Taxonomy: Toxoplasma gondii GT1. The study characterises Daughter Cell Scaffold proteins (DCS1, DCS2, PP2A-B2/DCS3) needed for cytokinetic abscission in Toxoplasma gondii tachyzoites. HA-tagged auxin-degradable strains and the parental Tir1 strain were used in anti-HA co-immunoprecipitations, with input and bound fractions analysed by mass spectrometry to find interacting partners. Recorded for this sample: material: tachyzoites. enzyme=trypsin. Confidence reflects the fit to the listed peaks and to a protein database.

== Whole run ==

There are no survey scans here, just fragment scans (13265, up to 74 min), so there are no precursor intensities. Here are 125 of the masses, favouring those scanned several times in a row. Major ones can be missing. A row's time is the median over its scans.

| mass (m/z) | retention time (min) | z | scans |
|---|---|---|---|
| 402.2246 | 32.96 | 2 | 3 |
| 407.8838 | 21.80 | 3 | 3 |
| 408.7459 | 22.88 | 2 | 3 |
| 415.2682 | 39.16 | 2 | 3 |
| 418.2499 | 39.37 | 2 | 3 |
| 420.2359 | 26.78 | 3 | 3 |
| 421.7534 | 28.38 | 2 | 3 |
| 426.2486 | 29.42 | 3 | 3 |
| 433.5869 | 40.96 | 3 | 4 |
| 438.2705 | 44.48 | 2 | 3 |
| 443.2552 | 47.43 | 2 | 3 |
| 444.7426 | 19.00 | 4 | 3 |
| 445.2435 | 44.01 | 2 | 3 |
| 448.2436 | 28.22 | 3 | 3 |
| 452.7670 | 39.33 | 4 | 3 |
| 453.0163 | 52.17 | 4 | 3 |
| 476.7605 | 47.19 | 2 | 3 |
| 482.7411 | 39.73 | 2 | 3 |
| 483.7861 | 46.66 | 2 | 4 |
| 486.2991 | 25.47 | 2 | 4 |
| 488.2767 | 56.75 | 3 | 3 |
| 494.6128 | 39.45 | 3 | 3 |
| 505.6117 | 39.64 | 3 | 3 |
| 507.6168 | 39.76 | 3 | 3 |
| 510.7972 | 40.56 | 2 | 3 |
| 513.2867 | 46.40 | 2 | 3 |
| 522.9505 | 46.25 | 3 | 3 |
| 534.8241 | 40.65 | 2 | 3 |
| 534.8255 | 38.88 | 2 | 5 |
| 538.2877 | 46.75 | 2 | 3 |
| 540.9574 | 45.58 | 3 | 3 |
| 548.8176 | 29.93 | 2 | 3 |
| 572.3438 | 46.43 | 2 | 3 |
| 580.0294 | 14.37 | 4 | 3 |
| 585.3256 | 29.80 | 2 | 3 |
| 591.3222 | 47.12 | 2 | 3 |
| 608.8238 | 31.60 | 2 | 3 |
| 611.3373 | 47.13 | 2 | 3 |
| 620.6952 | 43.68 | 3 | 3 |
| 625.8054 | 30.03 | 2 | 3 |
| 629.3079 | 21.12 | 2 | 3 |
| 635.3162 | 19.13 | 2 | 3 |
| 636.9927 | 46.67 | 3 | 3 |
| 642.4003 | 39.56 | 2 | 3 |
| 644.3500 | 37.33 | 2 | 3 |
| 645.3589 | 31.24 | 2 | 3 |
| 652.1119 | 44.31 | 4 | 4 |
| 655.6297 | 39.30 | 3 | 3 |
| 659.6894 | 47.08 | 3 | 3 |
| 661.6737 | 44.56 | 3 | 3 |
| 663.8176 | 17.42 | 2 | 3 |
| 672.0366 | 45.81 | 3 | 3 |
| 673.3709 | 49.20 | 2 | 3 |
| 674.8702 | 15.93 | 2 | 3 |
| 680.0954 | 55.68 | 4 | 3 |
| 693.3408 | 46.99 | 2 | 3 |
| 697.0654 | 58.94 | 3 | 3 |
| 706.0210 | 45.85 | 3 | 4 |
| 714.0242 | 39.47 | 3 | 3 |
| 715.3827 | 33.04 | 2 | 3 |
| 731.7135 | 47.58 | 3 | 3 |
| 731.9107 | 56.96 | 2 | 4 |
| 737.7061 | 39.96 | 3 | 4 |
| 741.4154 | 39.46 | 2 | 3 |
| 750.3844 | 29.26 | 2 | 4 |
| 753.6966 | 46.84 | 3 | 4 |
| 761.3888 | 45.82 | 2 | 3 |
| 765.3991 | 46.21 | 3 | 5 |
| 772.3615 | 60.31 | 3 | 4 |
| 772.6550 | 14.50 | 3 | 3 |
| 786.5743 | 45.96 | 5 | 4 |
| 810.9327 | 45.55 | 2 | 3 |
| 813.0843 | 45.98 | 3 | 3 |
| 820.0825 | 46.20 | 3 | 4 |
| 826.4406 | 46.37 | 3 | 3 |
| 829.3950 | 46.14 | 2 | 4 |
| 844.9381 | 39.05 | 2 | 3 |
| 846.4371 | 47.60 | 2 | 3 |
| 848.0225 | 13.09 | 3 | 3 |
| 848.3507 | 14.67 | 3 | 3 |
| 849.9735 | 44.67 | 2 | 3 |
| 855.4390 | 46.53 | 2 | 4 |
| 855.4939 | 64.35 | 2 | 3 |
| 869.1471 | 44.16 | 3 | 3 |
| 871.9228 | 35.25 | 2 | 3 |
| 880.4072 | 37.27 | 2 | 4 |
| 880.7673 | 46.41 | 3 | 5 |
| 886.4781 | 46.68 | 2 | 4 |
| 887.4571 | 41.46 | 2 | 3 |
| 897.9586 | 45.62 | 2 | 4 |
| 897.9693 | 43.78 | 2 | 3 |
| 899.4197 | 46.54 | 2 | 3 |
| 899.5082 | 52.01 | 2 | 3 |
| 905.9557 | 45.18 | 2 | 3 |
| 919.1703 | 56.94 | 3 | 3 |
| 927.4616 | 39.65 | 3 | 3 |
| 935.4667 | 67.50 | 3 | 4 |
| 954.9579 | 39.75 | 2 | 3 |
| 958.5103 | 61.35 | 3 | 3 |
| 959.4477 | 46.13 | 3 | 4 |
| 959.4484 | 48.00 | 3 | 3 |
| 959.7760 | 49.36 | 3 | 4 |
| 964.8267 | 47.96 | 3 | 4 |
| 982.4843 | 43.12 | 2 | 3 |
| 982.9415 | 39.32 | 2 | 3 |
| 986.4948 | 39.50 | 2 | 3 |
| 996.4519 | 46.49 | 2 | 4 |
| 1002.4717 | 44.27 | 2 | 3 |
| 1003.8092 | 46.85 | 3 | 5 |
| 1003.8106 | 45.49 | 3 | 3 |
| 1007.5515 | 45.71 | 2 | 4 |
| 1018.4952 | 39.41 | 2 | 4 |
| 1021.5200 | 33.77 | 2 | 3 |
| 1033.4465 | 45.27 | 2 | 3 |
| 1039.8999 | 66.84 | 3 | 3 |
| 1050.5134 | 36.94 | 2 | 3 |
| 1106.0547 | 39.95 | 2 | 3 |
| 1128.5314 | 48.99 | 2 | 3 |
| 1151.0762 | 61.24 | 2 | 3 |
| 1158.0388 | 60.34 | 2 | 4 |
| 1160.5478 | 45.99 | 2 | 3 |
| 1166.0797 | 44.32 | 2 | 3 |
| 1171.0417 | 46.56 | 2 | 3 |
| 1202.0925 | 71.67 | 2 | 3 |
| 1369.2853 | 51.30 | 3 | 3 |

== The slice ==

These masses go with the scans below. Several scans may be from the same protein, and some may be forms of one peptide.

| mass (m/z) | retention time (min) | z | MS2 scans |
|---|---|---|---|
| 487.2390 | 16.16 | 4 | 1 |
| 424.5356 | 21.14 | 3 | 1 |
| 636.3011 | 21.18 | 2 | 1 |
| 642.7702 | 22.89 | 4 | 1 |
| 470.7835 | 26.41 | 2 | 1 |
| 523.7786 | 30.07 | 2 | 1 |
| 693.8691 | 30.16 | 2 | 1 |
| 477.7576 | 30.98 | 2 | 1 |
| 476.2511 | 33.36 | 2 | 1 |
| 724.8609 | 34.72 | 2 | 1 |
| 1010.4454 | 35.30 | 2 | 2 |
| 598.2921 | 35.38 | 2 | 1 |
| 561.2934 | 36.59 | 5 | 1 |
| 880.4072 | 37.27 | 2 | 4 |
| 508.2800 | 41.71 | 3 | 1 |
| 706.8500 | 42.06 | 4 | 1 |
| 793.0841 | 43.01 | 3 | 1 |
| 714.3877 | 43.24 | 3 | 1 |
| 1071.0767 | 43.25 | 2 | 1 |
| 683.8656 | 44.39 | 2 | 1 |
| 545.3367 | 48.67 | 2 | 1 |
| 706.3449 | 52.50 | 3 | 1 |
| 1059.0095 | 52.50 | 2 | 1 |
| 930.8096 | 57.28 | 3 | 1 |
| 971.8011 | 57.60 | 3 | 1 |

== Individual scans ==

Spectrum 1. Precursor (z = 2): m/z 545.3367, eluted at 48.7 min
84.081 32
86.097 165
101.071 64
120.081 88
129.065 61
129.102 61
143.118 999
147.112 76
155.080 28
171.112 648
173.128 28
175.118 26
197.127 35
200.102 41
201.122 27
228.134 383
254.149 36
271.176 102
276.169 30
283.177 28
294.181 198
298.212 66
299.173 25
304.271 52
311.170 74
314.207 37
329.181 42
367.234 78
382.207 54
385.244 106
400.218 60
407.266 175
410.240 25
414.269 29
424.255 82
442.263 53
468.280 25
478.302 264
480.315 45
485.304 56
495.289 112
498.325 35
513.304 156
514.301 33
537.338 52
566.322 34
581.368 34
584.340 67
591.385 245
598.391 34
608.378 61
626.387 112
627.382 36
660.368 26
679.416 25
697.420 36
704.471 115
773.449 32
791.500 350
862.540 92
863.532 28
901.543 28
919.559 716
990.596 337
Fragment assignments:
147.112 y(1)
294.181 y(2)
407.266 y(3)
478.302 y(4)
591.385 y(5)
704.471 y(6)
791.500 y(7)
862.540 y(8)
919.559 y(9)
990.596 y(10)
171.112 b(2)
228.134 b(3)
299.173 b(4)
129.102 y(1)-H2O
276.169 y(2)-H2O
901.543 y(9)-H2O
143.118 a(2)
271.176 a(4)
101.071 int(AG-CO)
129.065 int(AG)
173.128 int(SL-CO)
200.102 int(AGA)
201.122 int(SL)
298.212 int(LLA)
314.207 int(SLL)
329.181 int(GASL)
385.244 int(ASLL)
84.081 imm(K-NH3)
86.097 imm(L/I)
120.081 imm(F)
Peptide call: VAGASLLALFK
Conf.: 99%
From: Ribosomal protein RPS23 (TGGT1_229670, A0A125YRX1)

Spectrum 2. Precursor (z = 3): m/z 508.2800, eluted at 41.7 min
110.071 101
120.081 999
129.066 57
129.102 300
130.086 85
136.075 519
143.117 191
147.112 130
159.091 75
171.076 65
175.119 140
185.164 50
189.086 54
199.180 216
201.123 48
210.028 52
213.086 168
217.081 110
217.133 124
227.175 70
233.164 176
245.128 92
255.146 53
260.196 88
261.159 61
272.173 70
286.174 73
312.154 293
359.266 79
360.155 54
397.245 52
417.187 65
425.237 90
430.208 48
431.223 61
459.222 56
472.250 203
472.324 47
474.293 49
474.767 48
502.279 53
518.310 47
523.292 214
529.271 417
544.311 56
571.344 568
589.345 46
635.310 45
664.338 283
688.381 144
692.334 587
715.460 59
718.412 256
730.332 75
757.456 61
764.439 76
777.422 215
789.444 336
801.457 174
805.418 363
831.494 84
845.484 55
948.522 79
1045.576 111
Fragment assignments:
147.112 y(1)
260.196 y(2)
359.266 y(3)
474.293 y(4)
571.344 y(5)
286.174 y(5) 2+
718.412 y(6)
831.494 y(7)
472.250 b(4)
529.271 b(5)
692.334 b(6)
805.418 b(7)
129.102 y(1)-H2O
130.086 y(1)-NH3
120.081 b(2)-NH3 2+
664.338 a(6)
777.422 a(7)
502.279 p-H2O 3+
189.086 int(TD-CO)
201.123 int(VT)
213.086 int(PD)
217.081 int(TD)
217.133 int(FP-CO)
233.164 int(LF-CO)
245.128 int(FP)
261.159 int(LF)
312.154 int(PDV)
360.155 int(FPD)
425.237 int(PDVL)
459.222 int(FPDV)
136.075 imm(Y)
Peptide call: RVTDGYLFPDVLK
Conf.: 99%
From: Prolyl endopeptidase (TGGT1_286120, S7W343)

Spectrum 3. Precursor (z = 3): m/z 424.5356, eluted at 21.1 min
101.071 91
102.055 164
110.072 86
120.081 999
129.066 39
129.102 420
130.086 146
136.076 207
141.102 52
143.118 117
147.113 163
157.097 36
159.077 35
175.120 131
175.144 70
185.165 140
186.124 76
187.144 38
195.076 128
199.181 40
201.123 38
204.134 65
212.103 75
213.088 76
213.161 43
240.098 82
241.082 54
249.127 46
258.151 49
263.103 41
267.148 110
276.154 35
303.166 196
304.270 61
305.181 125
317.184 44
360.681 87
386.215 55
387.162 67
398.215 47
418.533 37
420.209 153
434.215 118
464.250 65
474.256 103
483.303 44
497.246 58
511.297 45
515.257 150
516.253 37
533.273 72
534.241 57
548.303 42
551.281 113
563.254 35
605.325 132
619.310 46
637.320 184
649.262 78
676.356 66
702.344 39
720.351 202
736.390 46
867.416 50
Fragment assignments:
147.113 y(1)
305.181 y(3)
420.209 y(4)
548.303 y(5)
605.325 y(6)
303.166 y(6) 2+
720.351 y(7)
360.681 y(7) 2+
867.416 y(8)
434.215 y(8) 2+
129.102 y(1)-H2O
130.086 y(1)-NH3
702.344 y(7)-H2O
240.098 b(2)-H2O
241.082 b(2)-NH3
387.162 b(3)-H2O
649.262 b(5)-H2O
101.071 a(1)
418.533 p-H2O 3+
159.077 int(GT)
186.124 int(GK)
263.103 int(FD)
102.055 imm(E)
120.081 imm(F)
Peptide call: QEFFDGKDGTK
Conf.: 98%
From: Prolyl endopeptidase (TGGT1_286120, S7W343)

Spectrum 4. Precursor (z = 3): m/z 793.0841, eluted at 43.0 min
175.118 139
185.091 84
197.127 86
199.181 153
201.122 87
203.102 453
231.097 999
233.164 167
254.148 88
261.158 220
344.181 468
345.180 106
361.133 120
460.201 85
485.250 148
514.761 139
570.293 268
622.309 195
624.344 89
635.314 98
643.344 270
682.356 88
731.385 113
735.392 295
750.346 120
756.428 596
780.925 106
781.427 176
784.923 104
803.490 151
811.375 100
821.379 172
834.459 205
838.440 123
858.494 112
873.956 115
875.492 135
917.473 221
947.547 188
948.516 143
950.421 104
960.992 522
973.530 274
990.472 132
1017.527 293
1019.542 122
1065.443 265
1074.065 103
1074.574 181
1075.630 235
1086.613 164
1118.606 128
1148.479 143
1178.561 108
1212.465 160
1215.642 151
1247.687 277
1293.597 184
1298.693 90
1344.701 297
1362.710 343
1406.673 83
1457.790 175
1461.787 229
Fragment assignments:
175.118 y(1)
485.250 y(3)
622.309 y(4)
735.392 y(5)
834.459 y(6)
947.547 y(7)
1075.630 y(8)
1247.687 y(10)
624.344 y(10) 2+
1362.710 y(11)
1461.787 y(12)
731.385 y(12) 2+
780.925 y(13) 2+
838.440 y(14) 2+
873.956 y(15) 2+
917.473 y(16) 2+
960.992 y(17) 2+
1017.527 y(18) 2+
1074.065 y(19) 2+
231.097 b(2)
344.181 b(3)
1344.701 y(11)-H2O
203.102 a(2)
201.122 int(LS)
361.133 int(SSAD)
781.427 y(13) 2+ M+1
1074.574 y(19) 2+ M+1
Peptide call: TELLSSADVVDGDKLVLHYFR
Conf.: 99%
From: Prolyl endopeptidase (TGGT1_286120, S7W343)

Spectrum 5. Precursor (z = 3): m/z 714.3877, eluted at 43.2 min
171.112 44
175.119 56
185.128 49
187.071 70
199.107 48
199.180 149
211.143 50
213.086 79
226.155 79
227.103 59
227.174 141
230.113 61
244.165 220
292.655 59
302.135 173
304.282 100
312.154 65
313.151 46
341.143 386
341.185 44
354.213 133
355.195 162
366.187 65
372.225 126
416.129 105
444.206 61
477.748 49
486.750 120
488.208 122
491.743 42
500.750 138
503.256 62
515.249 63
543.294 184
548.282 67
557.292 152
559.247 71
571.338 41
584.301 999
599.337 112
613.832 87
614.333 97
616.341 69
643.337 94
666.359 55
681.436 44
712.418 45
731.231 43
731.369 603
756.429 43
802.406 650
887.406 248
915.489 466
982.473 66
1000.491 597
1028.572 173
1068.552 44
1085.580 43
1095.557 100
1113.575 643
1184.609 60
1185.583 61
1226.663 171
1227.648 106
Fragment assignments:
244.165 y(2)
372.225 y(3)
584.301 y(5)
292.655 y(5) 2+
731.369 y(6)
366.187 y(6) 2+
802.406 y(7)
915.489 y(8)
1028.572 y(9)
571.338 y(10) 2+
171.112 b(2)
515.249 b(5)
643.337 b(6)
887.406 b(8)
444.206 b(8) 2+
1000.491 b(9)
500.750 b(9) 2+
1113.575 b(10)
557.292 b(10) 2+
1226.663 b(11)
613.832 b(11) 2+
226.155 y(2)-H2O
354.213 y(3)-H2O
355.195 y(3)-NH3
982.473 b(9)-H2O
491.743 b(9)-H2O 2+
1095.557 b(10)-H2O
548.282 b(10)-H2O 2+
1085.580 a(10)
185.128 int(LA)
199.180 int(IL-CO)
213.086 int(PD)
227.174 int(IL)
341.143 int(PDQ)
614.333 b(11) 2+ M+1
Peptide call: LGTDQKEDILILAFPDQPK
Conf.: 99%
From: Prolyl endopeptidase (TGGT1_286120, S7W343)

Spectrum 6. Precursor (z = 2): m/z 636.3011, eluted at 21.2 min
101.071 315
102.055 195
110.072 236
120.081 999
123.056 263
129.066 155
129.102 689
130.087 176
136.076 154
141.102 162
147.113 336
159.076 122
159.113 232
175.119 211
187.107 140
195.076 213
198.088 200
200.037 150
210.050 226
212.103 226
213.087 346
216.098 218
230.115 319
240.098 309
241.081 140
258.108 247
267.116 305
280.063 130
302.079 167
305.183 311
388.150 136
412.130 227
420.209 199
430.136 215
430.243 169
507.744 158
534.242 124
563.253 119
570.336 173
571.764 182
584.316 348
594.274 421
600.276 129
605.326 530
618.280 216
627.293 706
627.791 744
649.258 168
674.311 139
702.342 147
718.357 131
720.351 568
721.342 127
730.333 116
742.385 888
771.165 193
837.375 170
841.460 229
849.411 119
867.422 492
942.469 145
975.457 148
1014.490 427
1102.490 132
Same neutral mass as scan 3, at another charge and at about the same time. Recurring here: that scan's y(1), y(3), y(4), y(6), y(7) and y(8).
Fragment assignments:
147.113 y(1)
305.183 y(3)
420.209 y(4)
605.326 y(6)
720.351 y(7)
867.422 y(8)
1014.490 y(9)
507.744 y(9) 2+
258.108 b(2)
563.253 b(10) 2+
129.102 y(1)-H2O
130.087 y(1)-NH3
702.342 y(7)-H2O
849.411 y(8)-H2O
240.098 b(2)-H2O
241.081 b(2)-NH3
388.150 b(3)-NH3
649.258 b(5)-H2O
101.071 a(1)
230.115 a(2)
627.293 p-H2O 2+
627.791 p-NH3 2+
159.076 int(GT)
102.055 imm(E)
120.081 imm(F)
Peptide call: QEFFDGKDGTK
Conf.: 99%
From: Prolyl endopeptidase (TGGT1_286120, S7W343)

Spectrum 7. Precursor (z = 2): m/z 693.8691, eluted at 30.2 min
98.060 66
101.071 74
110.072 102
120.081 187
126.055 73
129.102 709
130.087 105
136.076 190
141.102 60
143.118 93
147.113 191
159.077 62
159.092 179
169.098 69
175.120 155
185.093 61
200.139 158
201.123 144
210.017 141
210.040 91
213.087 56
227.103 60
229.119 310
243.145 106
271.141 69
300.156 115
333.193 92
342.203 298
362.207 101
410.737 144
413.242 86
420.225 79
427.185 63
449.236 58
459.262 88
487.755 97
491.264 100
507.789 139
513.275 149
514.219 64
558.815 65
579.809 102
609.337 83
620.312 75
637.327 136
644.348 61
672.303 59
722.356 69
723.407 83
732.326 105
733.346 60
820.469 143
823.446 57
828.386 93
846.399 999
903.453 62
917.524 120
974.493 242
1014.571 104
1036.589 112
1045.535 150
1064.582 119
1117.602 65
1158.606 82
Fragment assignments:
147.113 y(1)
333.193 y(2)
420.225 y(3)
491.264 y(4)
620.312 y(5)
846.399 y(7)
974.493 y(8)
487.755 y(8) 2+
1045.535 y(9)
1158.606 y(10)
579.809 y(10) 2+
637.327 y(11) 2+
229.119 b(2)
342.203 b(3)
413.242 b(4)
129.102 y(1)-H2O
130.087 y(1)-NH3
732.326 y(6)-NH3
828.386 y(7)-H2O
201.123 a(2)
159.077 int(AS)
200.139 int(AK)
227.103 int(PE)
300.156 int(DLA)
427.185 int(PEEA)
514.219 int(PEEAS)
159.092 imm(W)
Peptide call: IDLAKPEEASWK
Conf.: 99%
From: Prolyl endopeptidase (TGGT1_286120, S7W343)

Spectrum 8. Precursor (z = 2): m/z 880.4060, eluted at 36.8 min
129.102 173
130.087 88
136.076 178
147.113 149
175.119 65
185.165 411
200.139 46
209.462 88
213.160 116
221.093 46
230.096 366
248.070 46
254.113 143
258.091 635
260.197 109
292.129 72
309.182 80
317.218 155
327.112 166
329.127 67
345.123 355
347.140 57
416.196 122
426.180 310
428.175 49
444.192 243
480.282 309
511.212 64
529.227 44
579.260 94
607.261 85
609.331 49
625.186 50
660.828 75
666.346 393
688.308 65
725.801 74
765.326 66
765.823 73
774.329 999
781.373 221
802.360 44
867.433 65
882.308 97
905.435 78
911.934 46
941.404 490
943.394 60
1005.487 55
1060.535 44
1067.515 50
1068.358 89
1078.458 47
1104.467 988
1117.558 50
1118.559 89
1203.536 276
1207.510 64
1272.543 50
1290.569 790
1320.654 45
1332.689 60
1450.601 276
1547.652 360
Fragment assignments: -
Peptide call: unassigned

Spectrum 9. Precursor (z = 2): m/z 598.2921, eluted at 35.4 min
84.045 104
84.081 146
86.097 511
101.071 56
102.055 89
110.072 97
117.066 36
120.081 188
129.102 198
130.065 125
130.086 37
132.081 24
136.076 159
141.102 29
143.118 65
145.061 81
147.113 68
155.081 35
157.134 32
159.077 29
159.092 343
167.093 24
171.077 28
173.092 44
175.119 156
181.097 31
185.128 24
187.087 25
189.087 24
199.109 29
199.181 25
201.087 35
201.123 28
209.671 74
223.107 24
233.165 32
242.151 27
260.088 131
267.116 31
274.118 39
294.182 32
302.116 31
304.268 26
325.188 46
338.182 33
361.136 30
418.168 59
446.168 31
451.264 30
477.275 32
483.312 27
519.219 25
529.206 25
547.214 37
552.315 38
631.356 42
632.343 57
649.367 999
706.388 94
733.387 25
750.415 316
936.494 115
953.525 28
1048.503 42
Fragment assignments:
175.119 y(1)
338.182 y(2)
451.264 y(3)
552.315 y(4)
649.367 y(5)
325.188 y(5) 2+
750.415 y(6)
936.494 y(7)
145.061 b(2)
260.088 b(3)
446.168 b(4)
547.214 b(5)
631.356 y(5)-H2O
632.343 y(5)-NH3
733.387 y(6)-NH3
529.206 b(5)-H2O
117.066 a(2)
519.219 a(5)
181.097 int(TP-H2O)
199.109 int(TP)
274.118 int(DW-CO)
302.116 int(DW)
86.097 imm(L/I)
136.076 imm(Y)
159.092 imm(W)
Peptide call: SGDWTPTLYR
Conf.: 99%
From: Prolyl endopeptidase (TGGT1_286120, S7W343)

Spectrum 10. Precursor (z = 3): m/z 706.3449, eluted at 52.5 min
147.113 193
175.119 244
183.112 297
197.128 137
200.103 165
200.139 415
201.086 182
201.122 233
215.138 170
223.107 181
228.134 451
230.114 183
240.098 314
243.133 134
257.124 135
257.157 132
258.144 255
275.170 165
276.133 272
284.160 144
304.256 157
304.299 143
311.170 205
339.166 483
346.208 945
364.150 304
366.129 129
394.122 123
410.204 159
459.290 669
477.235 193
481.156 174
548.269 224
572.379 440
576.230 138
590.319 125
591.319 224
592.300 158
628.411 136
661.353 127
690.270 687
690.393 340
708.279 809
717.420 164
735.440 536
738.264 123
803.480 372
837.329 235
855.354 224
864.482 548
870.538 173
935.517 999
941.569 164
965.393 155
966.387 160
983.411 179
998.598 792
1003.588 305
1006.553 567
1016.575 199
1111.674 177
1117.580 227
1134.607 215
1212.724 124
Fragment assignments:
147.113 y(1)
275.170 y(2)
346.208 y(3)
459.290 y(4)
572.379 y(5)
735.440 y(6)
864.482 y(7)
935.517 y(8)
1006.553 y(9)
1134.607 y(10)
228.134 b(2)
708.279 b(6)
855.354 b(7)
983.411 b(8)
258.144 y(2)-NH3
1117.580 y(10)-NH3
576.230 b(5)-NH3
690.270 b(6)-H2O
837.329 b(7)-H2O
965.393 b(8)-H2O
966.387 b(8)-NH3
200.139 a(2)
200.103 int(QA)
201.086 int(AE)
257.124 int(QQ)
276.133 int(FQ)
364.150 int(AEY)
366.129 int(SYD)
394.122 int(YDD)
477.235 int(AEYL)
481.156 int(SYDD)
Peptide call: QVSYDDFQQAAEYLIAQK
Conf.: 99%
From: Prolyl endopeptidase (TGGT1_286120, S7W343)

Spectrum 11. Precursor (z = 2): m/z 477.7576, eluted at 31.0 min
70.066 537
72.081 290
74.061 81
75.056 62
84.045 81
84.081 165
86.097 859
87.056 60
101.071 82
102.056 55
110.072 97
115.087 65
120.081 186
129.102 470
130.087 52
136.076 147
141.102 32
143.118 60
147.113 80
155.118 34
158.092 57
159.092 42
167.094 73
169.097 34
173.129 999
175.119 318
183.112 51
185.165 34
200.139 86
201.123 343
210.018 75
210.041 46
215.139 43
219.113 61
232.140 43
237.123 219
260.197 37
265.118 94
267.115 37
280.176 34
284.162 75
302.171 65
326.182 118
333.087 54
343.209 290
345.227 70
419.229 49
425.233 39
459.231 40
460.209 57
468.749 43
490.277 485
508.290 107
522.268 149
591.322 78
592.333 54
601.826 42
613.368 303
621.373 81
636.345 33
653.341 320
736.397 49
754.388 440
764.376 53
Fragment assignments:
175.119 y(1)
343.209 y(3)
490.277 y(4)
653.341 y(5)
754.388 y(6)
201.123 b(2)
302.171 b(3)
158.092 y(1)-NH3
326.182 y(3)-NH3
425.233 y(7)-H2O 2+
183.112 b(2)-H2O
284.162 b(3)-H2O
173.129 a(2)
468.749 p-H2O 2+
141.102 int(PA-CO)
169.097 int(PA)
215.139 int(LT)
237.123 int(TY-CO)
265.118 int(TY)
70.066 imm(P)
74.061 imm(T)
86.097 imm(L/I)
120.081 imm(F)
136.076 imm(Y)
Peptide call: SLTYFPAR
Conf.: 99%
From: Prolyl endopeptidase (TGGT1_286120, S7W343)

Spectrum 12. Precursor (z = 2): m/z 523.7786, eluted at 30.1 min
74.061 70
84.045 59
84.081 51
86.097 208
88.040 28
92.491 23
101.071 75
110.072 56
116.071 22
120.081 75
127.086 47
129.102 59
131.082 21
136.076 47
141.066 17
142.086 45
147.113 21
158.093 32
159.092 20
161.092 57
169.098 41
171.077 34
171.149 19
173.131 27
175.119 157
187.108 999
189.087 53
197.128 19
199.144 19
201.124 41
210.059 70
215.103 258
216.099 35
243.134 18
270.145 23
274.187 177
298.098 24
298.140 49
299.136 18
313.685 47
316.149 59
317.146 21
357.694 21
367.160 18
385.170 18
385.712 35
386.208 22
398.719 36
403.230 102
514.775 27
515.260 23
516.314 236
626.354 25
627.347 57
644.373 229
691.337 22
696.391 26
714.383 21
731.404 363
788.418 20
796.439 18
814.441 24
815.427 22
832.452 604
Fragment assignments:
175.119 y(1)
274.187 y(2)
403.230 y(3)
516.314 y(4)
644.373 y(5)
731.404 y(6)
832.452 y(7)
215.103 b(2)
316.149 b(3)
158.093 y(1)-NH3
627.347 y(5)-NH3
313.685 y(5)-H2O 2+
714.383 y(6)-NH3
357.694 y(6)-NH3 2+
814.441 y(7)-H2O
815.427 y(7)-NH3
298.140 b(3)-H2O
385.170 b(4)-H2O
88.040 a(1)
187.108 a(2)
514.775 p-H2O 2+
515.260 p-NH3 2+
161.092 int(TS-CO)
171.077 int(TS-H2O)
189.087 int(TS)
201.124 int(VT)
216.099 int(SQ)
243.134 int(LE)
299.136 int(TSQ-H2O)
317.146 int(TSQ)
74.061 imm(T)
84.045 imm(E-H2O)
86.097 imm(L/I)
101.071 imm(Q)
Peptide call: DVTSQLEVR
Conf.: 99%
From: Prolyl endopeptidase (TGGT1_286120, S7W343)

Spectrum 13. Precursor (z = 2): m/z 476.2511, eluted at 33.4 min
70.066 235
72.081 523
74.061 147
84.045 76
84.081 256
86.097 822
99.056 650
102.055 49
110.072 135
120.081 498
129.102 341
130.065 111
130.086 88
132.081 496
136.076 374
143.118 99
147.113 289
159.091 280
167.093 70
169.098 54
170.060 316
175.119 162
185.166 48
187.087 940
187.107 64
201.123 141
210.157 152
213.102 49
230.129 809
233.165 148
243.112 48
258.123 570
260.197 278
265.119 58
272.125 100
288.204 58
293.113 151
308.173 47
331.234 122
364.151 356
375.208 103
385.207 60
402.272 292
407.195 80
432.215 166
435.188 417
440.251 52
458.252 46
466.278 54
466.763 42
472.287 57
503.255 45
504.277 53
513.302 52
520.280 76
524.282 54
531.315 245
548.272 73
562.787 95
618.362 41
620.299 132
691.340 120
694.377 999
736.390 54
Fragment assignments:
147.113 y(1)
260.197 y(2)
331.234 y(3)
402.272 y(4)
531.315 y(5)
694.377 y(6)
258.123 b(2)
129.102 y(1)-H2O
130.086 y(1)-NH3
513.302 y(5)-H2O
432.215 y(7)-NH3 2+
230.129 a(2)
272.125 int(EAA)
364.151 int(YEA)
385.207 int(EAAI)
435.188 int(YEAA)
84.045 imm(E-H2O)
84.081 imm(K-NH3)
86.097 imm(L/I)
102.055 imm(E)
136.076 imm(Y)
159.091 imm(W)
Peptide call: AWYEAAIK
Conf.: 99%
From: Prolyl endopeptidase (TGGT1_286120, S7W343)

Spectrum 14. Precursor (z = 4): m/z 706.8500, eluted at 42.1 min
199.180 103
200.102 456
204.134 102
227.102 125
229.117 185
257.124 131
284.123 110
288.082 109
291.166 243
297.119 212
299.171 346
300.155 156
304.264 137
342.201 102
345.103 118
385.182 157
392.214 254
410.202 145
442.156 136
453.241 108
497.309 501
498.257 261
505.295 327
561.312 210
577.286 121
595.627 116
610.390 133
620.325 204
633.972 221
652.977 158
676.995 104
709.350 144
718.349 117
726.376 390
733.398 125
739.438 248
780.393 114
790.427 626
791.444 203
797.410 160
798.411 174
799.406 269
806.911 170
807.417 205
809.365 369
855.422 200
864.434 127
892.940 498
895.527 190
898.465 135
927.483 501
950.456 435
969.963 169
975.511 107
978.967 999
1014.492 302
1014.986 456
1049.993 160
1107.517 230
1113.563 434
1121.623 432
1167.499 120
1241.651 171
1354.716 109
Fragment assignments: -
Peptide call: no confident match

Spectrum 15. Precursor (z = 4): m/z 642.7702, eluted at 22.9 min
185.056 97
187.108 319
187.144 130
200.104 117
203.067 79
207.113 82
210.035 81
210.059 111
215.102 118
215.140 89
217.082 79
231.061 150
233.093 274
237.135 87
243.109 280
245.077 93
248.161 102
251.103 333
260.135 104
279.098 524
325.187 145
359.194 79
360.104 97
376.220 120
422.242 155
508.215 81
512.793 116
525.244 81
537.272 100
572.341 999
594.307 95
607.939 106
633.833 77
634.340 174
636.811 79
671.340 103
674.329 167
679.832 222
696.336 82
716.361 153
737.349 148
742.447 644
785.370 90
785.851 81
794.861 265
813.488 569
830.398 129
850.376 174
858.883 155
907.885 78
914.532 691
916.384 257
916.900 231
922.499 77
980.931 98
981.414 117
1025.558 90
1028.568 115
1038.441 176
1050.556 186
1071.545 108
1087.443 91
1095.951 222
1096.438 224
Fragment assignments:
422.242 y(3)
537.272 y(4)
674.329 y(5)
679.832 y(12) 2+
737.349 y(13) 2+
794.861 y(14) 2+
858.883 y(15) 2+
980.931 y(17) 2+
1038.441 y(18) 2+
1095.951 y(19) 2+
279.098 b(2)
260.135 y(4)-H2O 2+
785.370 y(6)-NH3
785.851 y(14)-H2O 2+
850.376 y(15)-NH3 2+
907.885 y(16)-NH3 2+
1087.443 y(19)-NH3 2+
251.103 a(2)
360.104 int(DDE)
Peptide call: YDVDDEDQDDSGRANAQHDFQK
Conf.: 99%
From: Prolyl endopeptidase (TGGT1_286120, S7W343)
Likely co-fragmented peptide: GNAQTAGLPVQTK, 2+, precursor 642.85. Ions: b(3) 243.109, y(2) 248.161, y(3) 376.220, y(5) 572.341, y(7) 742.447, y(8) 813.488, y(9) 914.532

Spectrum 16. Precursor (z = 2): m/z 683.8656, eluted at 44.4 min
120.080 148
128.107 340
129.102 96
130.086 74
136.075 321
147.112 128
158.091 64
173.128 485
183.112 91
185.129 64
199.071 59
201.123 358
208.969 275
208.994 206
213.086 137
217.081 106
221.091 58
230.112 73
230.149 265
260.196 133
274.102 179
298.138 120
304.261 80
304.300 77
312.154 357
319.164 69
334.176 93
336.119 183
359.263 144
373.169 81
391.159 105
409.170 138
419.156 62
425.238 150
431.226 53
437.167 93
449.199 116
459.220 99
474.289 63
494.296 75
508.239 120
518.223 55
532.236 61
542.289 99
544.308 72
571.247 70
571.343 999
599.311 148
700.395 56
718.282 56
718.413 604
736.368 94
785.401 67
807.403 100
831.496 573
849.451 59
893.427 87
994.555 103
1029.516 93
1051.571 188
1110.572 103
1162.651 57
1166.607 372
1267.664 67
Against scan 2, the neutral mass is about 156.10 Da lighter. The peaks in common include scan 2's y(1), y(2), y(3), y(4), y(5), y(6) and y(7). Shifted by that mass: that scan's b(5) to 373.169 (b(4) here).
Fragment assignments:
147.112 y(1)
260.196 y(2)
359.263 y(3)
474.289 y(4)
571.343 y(5)
718.413 y(6)
831.496 y(7)
994.555 y(8)
1051.571 y(9)
1166.607 y(10)
1267.664 y(11)
201.123 b(2)
373.169 b(4)
893.427 b(8)
129.102 y(1)-H2O
130.086 y(1)-NH3
700.395 y(6)-H2O
183.112 b(2)-H2O
298.138 b(3)-H2O
518.223 b(5)-H2O
173.128 a(2)
199.071 int(TD-H2O)
213.086 int(PD)
217.081 int(TD)
221.091 int(GY)
274.102 int(TDG)
312.154 int(PDV)
334.176 int(GYL)
336.119 int(DGY)
425.238 int(PDVL)
437.167 int(TDGY)
449.199 int(DGYL)
459.220 int(FPDV)
120.080 imm(F)
136.075 imm(Y)
Peptide call: VTDGYLFPDVLK
Conf.: 99%
From: Prolyl endopeptidase (TGGT1_286120, S7W343)

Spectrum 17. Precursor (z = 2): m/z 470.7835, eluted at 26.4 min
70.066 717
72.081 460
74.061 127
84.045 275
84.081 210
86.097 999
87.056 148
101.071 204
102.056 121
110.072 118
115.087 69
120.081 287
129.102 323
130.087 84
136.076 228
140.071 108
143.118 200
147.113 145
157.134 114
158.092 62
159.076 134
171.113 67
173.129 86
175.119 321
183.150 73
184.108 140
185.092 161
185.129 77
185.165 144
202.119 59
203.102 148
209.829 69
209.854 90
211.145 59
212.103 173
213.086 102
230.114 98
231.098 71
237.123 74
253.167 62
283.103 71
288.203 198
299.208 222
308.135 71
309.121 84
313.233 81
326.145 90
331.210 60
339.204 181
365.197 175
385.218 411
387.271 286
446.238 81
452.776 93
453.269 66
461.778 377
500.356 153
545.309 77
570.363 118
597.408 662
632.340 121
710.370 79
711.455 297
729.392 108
Fragment assignments:
175.119 y(1)
288.203 y(2)
387.271 y(3)
500.356 y(4)
597.408 y(5)
299.208 y(5) 2+
711.455 y(6)
230.114 b(2)
158.092 y(1)-NH3
212.103 b(2)-H2O
213.086 b(2)-NH3
326.145 b(3)-H2O
101.071 a(1)
202.119 a(2)
461.778 p-H2O 2+
183.150 int(PL-CO)
211.145 int(PL)
70.066 imm(P)
72.081 imm(V)
74.061 imm(T)
84.045 imm(Q-NH3)
86.097 imm(L/I)
87.056 imm(N)
Peptide call: QTNPLVIR
Conf.: 99%
From: Prolyl endopeptidase (TGGT1_286120, S7W343)

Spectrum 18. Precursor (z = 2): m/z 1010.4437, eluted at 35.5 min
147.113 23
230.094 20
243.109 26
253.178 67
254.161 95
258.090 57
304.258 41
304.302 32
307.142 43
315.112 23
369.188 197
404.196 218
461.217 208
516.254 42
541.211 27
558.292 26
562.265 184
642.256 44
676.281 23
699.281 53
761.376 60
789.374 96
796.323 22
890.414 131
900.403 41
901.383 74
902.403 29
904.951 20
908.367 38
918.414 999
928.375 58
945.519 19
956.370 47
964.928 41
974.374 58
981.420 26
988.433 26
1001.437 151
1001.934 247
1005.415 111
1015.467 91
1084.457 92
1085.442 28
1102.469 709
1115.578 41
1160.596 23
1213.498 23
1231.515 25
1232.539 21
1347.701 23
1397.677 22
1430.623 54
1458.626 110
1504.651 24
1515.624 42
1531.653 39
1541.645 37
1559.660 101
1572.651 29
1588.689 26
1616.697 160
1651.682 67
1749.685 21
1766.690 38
Fragment assignments: -
Peptide call: not identified

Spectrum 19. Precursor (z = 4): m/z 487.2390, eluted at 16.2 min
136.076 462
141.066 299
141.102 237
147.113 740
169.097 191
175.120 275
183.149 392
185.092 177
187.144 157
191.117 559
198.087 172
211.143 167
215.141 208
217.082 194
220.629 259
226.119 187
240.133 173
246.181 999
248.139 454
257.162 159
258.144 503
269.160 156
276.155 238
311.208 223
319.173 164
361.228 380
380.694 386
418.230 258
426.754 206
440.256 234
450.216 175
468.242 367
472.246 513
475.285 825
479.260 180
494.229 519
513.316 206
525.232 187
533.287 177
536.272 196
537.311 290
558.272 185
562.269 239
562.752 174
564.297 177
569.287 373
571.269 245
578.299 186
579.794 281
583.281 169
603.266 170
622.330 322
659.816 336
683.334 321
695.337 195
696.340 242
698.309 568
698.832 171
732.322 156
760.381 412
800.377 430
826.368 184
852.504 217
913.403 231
Fragment assignments: -
Peptide call: not identified

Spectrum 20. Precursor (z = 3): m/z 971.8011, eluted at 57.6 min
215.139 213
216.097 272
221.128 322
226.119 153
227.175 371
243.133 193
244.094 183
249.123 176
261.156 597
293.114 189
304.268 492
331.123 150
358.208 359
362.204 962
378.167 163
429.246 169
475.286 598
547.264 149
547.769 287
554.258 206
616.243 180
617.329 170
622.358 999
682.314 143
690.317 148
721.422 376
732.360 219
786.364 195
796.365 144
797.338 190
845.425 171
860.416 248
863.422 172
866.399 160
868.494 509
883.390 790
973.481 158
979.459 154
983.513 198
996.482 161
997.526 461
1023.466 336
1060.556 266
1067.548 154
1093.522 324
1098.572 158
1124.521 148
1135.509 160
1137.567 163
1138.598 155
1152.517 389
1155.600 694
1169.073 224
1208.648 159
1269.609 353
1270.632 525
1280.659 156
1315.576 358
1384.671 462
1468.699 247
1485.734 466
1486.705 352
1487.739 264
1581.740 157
Fragment assignments:
261.156 y(2)
362.204 y(3)
475.286 y(4)
622.358 y(5)
721.422 y(6)
868.494 y(7)
997.526 y(8)
1098.572 y(9)
1155.600 y(10)
1270.632 y(11)
1384.671 y(12)
1485.734 y(13)
227.175 b(2)
617.329 b(5)
732.360 b(6)
860.416 b(8)
1023.466 b(9)
1152.517 b(10)
1315.576 b(11)
1138.598 y(10)-NH3
1468.699 y(13)-NH3
786.364 b(7)-NH3
1135.509 b(10)-NH3
1124.521 a(10)
215.139 int(LT)
216.097 int(TN)
243.133 int(IE)
244.094 int(EN)
293.114 int(YE)
331.123 int(TND)
378.167 int(TEF)
Peptide call: IIENFDAGYEYLTNDGTEFVFLTNK
Conf.: 99%
From: Prolyl endopeptidase (TGGT1_286120, S7W343)

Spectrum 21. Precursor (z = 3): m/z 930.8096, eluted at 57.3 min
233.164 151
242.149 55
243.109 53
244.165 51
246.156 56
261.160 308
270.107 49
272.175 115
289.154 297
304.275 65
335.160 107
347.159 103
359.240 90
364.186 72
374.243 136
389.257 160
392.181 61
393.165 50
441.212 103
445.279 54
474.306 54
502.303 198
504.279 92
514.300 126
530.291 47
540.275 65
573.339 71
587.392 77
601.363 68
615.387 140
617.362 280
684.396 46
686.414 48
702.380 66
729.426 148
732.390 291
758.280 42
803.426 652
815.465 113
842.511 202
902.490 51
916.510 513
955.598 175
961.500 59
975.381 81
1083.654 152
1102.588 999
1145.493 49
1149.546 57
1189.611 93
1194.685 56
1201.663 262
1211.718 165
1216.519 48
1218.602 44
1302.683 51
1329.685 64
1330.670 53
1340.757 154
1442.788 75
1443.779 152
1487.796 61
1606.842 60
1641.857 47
Fragment assignments:
504.279 y(4)
617.362 y(5)
732.390 y(6)
803.426 y(7)
916.510 y(8)
1102.588 y(9)
1201.663 y(10)
1641.857 y(14)
261.160 b(2)
374.243 b(3)
445.279 b(4)
502.303 b(5)
615.387 b(6)
815.465 b(8)
902.490 b(9)
233.164 a(2)
474.306 a(5)
587.392 a(6)
242.149 int(IAG)
243.109 int(NQ)
441.212 int(PTNQ)
540.275 int(PTNQV)
Peptide call: FLIAGIAESC(cam)SPTNQVWIADLDTIR
Conf.: 99%
From: Prolyl endopeptidase (TGGT1_286120, S7W343)

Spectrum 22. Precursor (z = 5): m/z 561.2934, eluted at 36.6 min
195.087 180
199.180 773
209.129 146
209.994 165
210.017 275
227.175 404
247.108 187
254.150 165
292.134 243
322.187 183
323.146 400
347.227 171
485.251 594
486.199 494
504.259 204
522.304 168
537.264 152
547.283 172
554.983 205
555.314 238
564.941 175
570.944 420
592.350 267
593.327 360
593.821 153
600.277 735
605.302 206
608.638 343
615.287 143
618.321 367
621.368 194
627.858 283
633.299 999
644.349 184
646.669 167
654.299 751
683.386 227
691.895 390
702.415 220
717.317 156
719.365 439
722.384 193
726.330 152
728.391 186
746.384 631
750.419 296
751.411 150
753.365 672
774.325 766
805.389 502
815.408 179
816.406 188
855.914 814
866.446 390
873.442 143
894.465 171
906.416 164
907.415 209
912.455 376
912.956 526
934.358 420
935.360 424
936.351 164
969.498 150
Fragment assignments:
347.227 y(3)
593.327 y(10) 2+
719.365 y(12) 2+
805.389 y(14) 2+
537.264 y(14) 3+
855.914 y(15) 2+
570.944 y(15) 3+
912.455 y(16) 2+
608.638 y(16) 3+
195.087 b(2)
323.146 b(3)
292.134 b(5) 2+
654.299 b(6)
753.365 b(7)
866.446 b(8)
485.251 int(FHSL)
912.956 y(16) 2+ M+1
Peptide call: GHQYPAVLLLTGDHDDRVSPFHSLK
Conf.: 99%
From: Prolyl endopeptidase (TGGT1_286120, S7W343)

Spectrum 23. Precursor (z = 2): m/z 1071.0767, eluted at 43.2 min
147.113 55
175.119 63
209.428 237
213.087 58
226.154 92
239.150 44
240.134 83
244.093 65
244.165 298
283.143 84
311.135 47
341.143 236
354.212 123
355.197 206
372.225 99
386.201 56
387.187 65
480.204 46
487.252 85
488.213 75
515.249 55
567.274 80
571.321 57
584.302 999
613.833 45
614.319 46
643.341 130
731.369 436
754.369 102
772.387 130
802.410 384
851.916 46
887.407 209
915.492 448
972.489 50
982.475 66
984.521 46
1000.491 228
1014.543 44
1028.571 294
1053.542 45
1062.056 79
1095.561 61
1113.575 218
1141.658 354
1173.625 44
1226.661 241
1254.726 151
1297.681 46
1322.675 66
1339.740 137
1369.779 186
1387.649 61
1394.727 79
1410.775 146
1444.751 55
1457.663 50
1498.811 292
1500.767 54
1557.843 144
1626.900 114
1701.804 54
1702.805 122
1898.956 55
Same neutral mass as scan 5, at another charge and at about the same time. Shared peaks include that scan's b(11) 2+, y(2), y(3), y(5), y(6), y(7), y(8) and y(9).
Fragment assignments:
147.113 y(1)
244.165 y(2)
372.225 y(3)
487.252 y(4)
584.302 y(5)
731.369 y(6)
802.410 y(7)
915.492 y(8)
1028.571 y(9)
1141.658 y(10)
1254.726 y(11)
1369.779 y(12)
1498.811 y(13)
1626.900 y(14)
1014.543 y(18) 2+
387.187 b(4)
515.249 b(5)
643.341 b(6)
772.387 b(7)
887.407 b(8)
1000.491 b(9)
1113.575 b(10)
1226.661 b(11)
613.833 b(11) 2+
1339.740 b(12)
1410.775 b(13)
1557.843 b(14)
226.154 y(2)-H2O
354.212 y(3)-H2O
355.197 y(3)-NH3
567.274 y(5)-NH3
754.369 b(7)-H2O
982.475 b(9)-H2O
1095.561 b(10)-H2O
1062.056 p-H2O 2+
213.087 int(PD)
244.093 int(DQ)
341.143 int(PDQ)
386.201 int(QKE)
488.213 int(FPDQ)
Peptide call: LGTDQKEDILILAFPDQPK
Conf.: 99%
From: Prolyl endopeptidase (TGGT1_286120, S7W343)

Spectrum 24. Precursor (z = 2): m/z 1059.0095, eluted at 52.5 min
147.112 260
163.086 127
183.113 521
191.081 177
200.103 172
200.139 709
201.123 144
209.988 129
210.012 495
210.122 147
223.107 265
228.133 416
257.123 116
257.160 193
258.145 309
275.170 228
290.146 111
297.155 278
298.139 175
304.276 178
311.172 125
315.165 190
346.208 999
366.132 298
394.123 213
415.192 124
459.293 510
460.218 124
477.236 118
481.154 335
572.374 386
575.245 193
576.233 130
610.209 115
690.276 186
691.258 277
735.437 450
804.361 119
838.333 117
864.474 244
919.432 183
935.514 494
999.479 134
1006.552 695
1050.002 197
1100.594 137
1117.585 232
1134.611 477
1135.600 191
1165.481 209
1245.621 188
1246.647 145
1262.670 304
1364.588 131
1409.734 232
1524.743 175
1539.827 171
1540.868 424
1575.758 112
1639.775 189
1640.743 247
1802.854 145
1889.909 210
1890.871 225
Same neutral mass as scan 10, in a different charge state and at about the same time. Recurring here: scan 10's y(3), y(4), y(5), y(6), y(7), y(8), y(9) and y(10).
Fragment assignments:
147.112 y(1)
275.170 y(2)
346.208 y(3)
459.293 y(4)
572.374 y(5)
735.437 y(6)
864.474 y(7)
935.514 y(8)
1006.552 y(9)
1134.611 y(10)
1262.670 y(11)
1409.734 y(12)
1639.775 y(14)
1802.854 y(15)
228.133 b(2)
315.165 b(3)
257.160 y(2)-H2O
258.145 y(2)-NH3
1117.585 y(10)-NH3
210.122 b(2)-H2O
297.155 b(3)-H2O
298.139 b(3)-NH3
460.218 b(4)-H2O
575.245 b(5)-H2O
576.233 b(5)-NH3
690.276 b(6)-H2O
691.258 b(6)-NH3
1165.481 b(10)-NH3
200.139 a(2)
1050.002 p-H2O 2+
200.103 int(QA)
257.123 int(QQ)
394.123 int(YDD)
481.154 int(SYDD)
Peptide call: QVSYDDFQQAAEYLIAQK
Conf.: 99%
From: Prolyl endopeptidase (TGGT1_286120, S7W343)

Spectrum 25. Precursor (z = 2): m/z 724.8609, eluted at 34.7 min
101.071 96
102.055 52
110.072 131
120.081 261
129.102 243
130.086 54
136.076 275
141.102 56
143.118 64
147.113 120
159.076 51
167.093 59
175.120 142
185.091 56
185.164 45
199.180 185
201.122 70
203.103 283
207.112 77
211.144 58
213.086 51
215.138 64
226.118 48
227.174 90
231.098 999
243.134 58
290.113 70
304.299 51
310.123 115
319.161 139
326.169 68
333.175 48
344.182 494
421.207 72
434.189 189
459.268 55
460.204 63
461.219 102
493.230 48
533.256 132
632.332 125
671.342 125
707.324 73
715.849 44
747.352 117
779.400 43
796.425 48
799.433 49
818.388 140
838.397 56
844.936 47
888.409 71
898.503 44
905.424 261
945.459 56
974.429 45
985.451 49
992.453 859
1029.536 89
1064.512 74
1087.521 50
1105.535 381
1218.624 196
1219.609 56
Compared with scan 4, this peptide measures about 928.52 Da lighter. Recurring here: that scan's b(2) and b(3). Moved by the same mass: scan 4's y(10) to 319.161 (y(3) here), y(11) to 434.189 (y(4) here), y(12) to 533.256 (y(5) here).
Fragment assignments:
147.113 y(1)
319.161 y(3)
434.189 y(4)
533.256 y(5)
632.332 y(6)
747.352 y(7)
818.388 y(8)
905.424 y(9)
992.453 y(10)
1105.535 y(11)
1218.624 y(12)
231.098 b(2)
344.182 b(3)
129.102 y(1)-H2O
130.086 y(1)-NH3
1087.521 y(11)-H2O
213.086 b(2)-H2O
326.169 b(3)-H2O
203.103 a(2)
715.849 p-H2O 2+
159.076 int(SA)
199.180 int(LL-CO)
201.122 int(LS)
215.138 int(EL-CO)
227.174 int(LL)
243.134 int(EL)
102.055 imm(E)
Peptide call: TELLSSADVVDGDK
Conf.: 99%
From: Prolyl endopeptidase (TGGT1_286120, S7W343)

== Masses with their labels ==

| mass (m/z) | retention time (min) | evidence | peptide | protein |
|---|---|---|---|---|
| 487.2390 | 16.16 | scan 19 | unknown | - |
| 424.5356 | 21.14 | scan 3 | QEFFDGKDGTK | Prolyl endopeptidase (S7W343) |
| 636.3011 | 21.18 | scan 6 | QEFFDGKDGTK | Prolyl endopeptidase (S7W343) |
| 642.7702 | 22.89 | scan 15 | YDVDDEDQDDSGRANAQHDFQK | Prolyl endopeptidase (S7W343) |
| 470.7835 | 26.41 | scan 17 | QTNPLVIR | Prolyl endopeptidase (S7W343) |
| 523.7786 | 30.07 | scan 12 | DVTSQLEVR | Prolyl endopeptidase (S7W343) |
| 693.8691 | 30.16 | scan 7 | IDLAKPEEASWK | Prolyl endopeptidase (S7W343) |
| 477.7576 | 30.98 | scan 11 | SLTYFPAR | Prolyl endopeptidase (S7W343) |
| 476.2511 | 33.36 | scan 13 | AWYEAAIK | Prolyl endopeptidase (S7W343) |
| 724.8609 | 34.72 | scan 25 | TELLSSADVVDGDK | Prolyl endopeptidase (S7W343) |
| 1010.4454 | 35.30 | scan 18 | unknown | - |
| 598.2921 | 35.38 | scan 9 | SGDWTPTLYR | Prolyl endopeptidase (S7W343) |
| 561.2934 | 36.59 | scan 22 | GHQYPAVLLLTGDHDDRVSPFHSLK | Prolyl endopeptidase (S7W343) |
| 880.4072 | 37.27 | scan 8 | unknown | - |
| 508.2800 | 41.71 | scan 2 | RVTDGYLFPDVLK | Prolyl endopeptidase (S7W343) |
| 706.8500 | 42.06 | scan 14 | unknown | - |
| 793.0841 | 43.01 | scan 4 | TELLSSADVVDGDKLVLHYFR | Prolyl endopeptidase (S7W343) |
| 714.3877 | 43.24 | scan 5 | LGTDQKEDILILAFPDQPK | Prolyl endopeptidase (S7W343) |
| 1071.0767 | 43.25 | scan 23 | LGTDQKEDILILAFPDQPK | Prolyl endopeptidase (S7W343) |
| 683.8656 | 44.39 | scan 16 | VTDGYLFPDVLK | Prolyl endopeptidase (S7W343) |
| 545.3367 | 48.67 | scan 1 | VAGASLLALFK | Ribosomal protein RPS23 (A0A125YRX1) |
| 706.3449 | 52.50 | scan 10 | QVSYDDFQQAAEYLIAQK | Prolyl endopeptidase (S7W343) |
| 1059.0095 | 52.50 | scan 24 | QVSYDDFQQAAEYLIAQK | Prolyl endopeptidase (S7W343) |
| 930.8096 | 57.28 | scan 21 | FLIAGIAESC(cam)SPTNQVWIADLDTIR | Prolyl endopeptidase (S7W343) |
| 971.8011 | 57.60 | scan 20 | IIENFDAGYEYLTNDGTEFVFLTNK | Prolyl endopeptidase (S7W343) |

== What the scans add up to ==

- Scans 2, 3, 4, 5, 6, 7, 9, 10, 11, 12, 13, 15, 16, 17, 20, 21, 22, 23, 24 and 25: 17 peptides of Prolyl endopeptidase (TGGT1_286120, S7W343). These scans cover residues 104-111, 258-270, 291-312, 318-336, 349-373, 391-415, 425-436, 443-472, 526-535, 551-561, 625-632, 636-653, 741-765 and 780-787 of its 825 residues.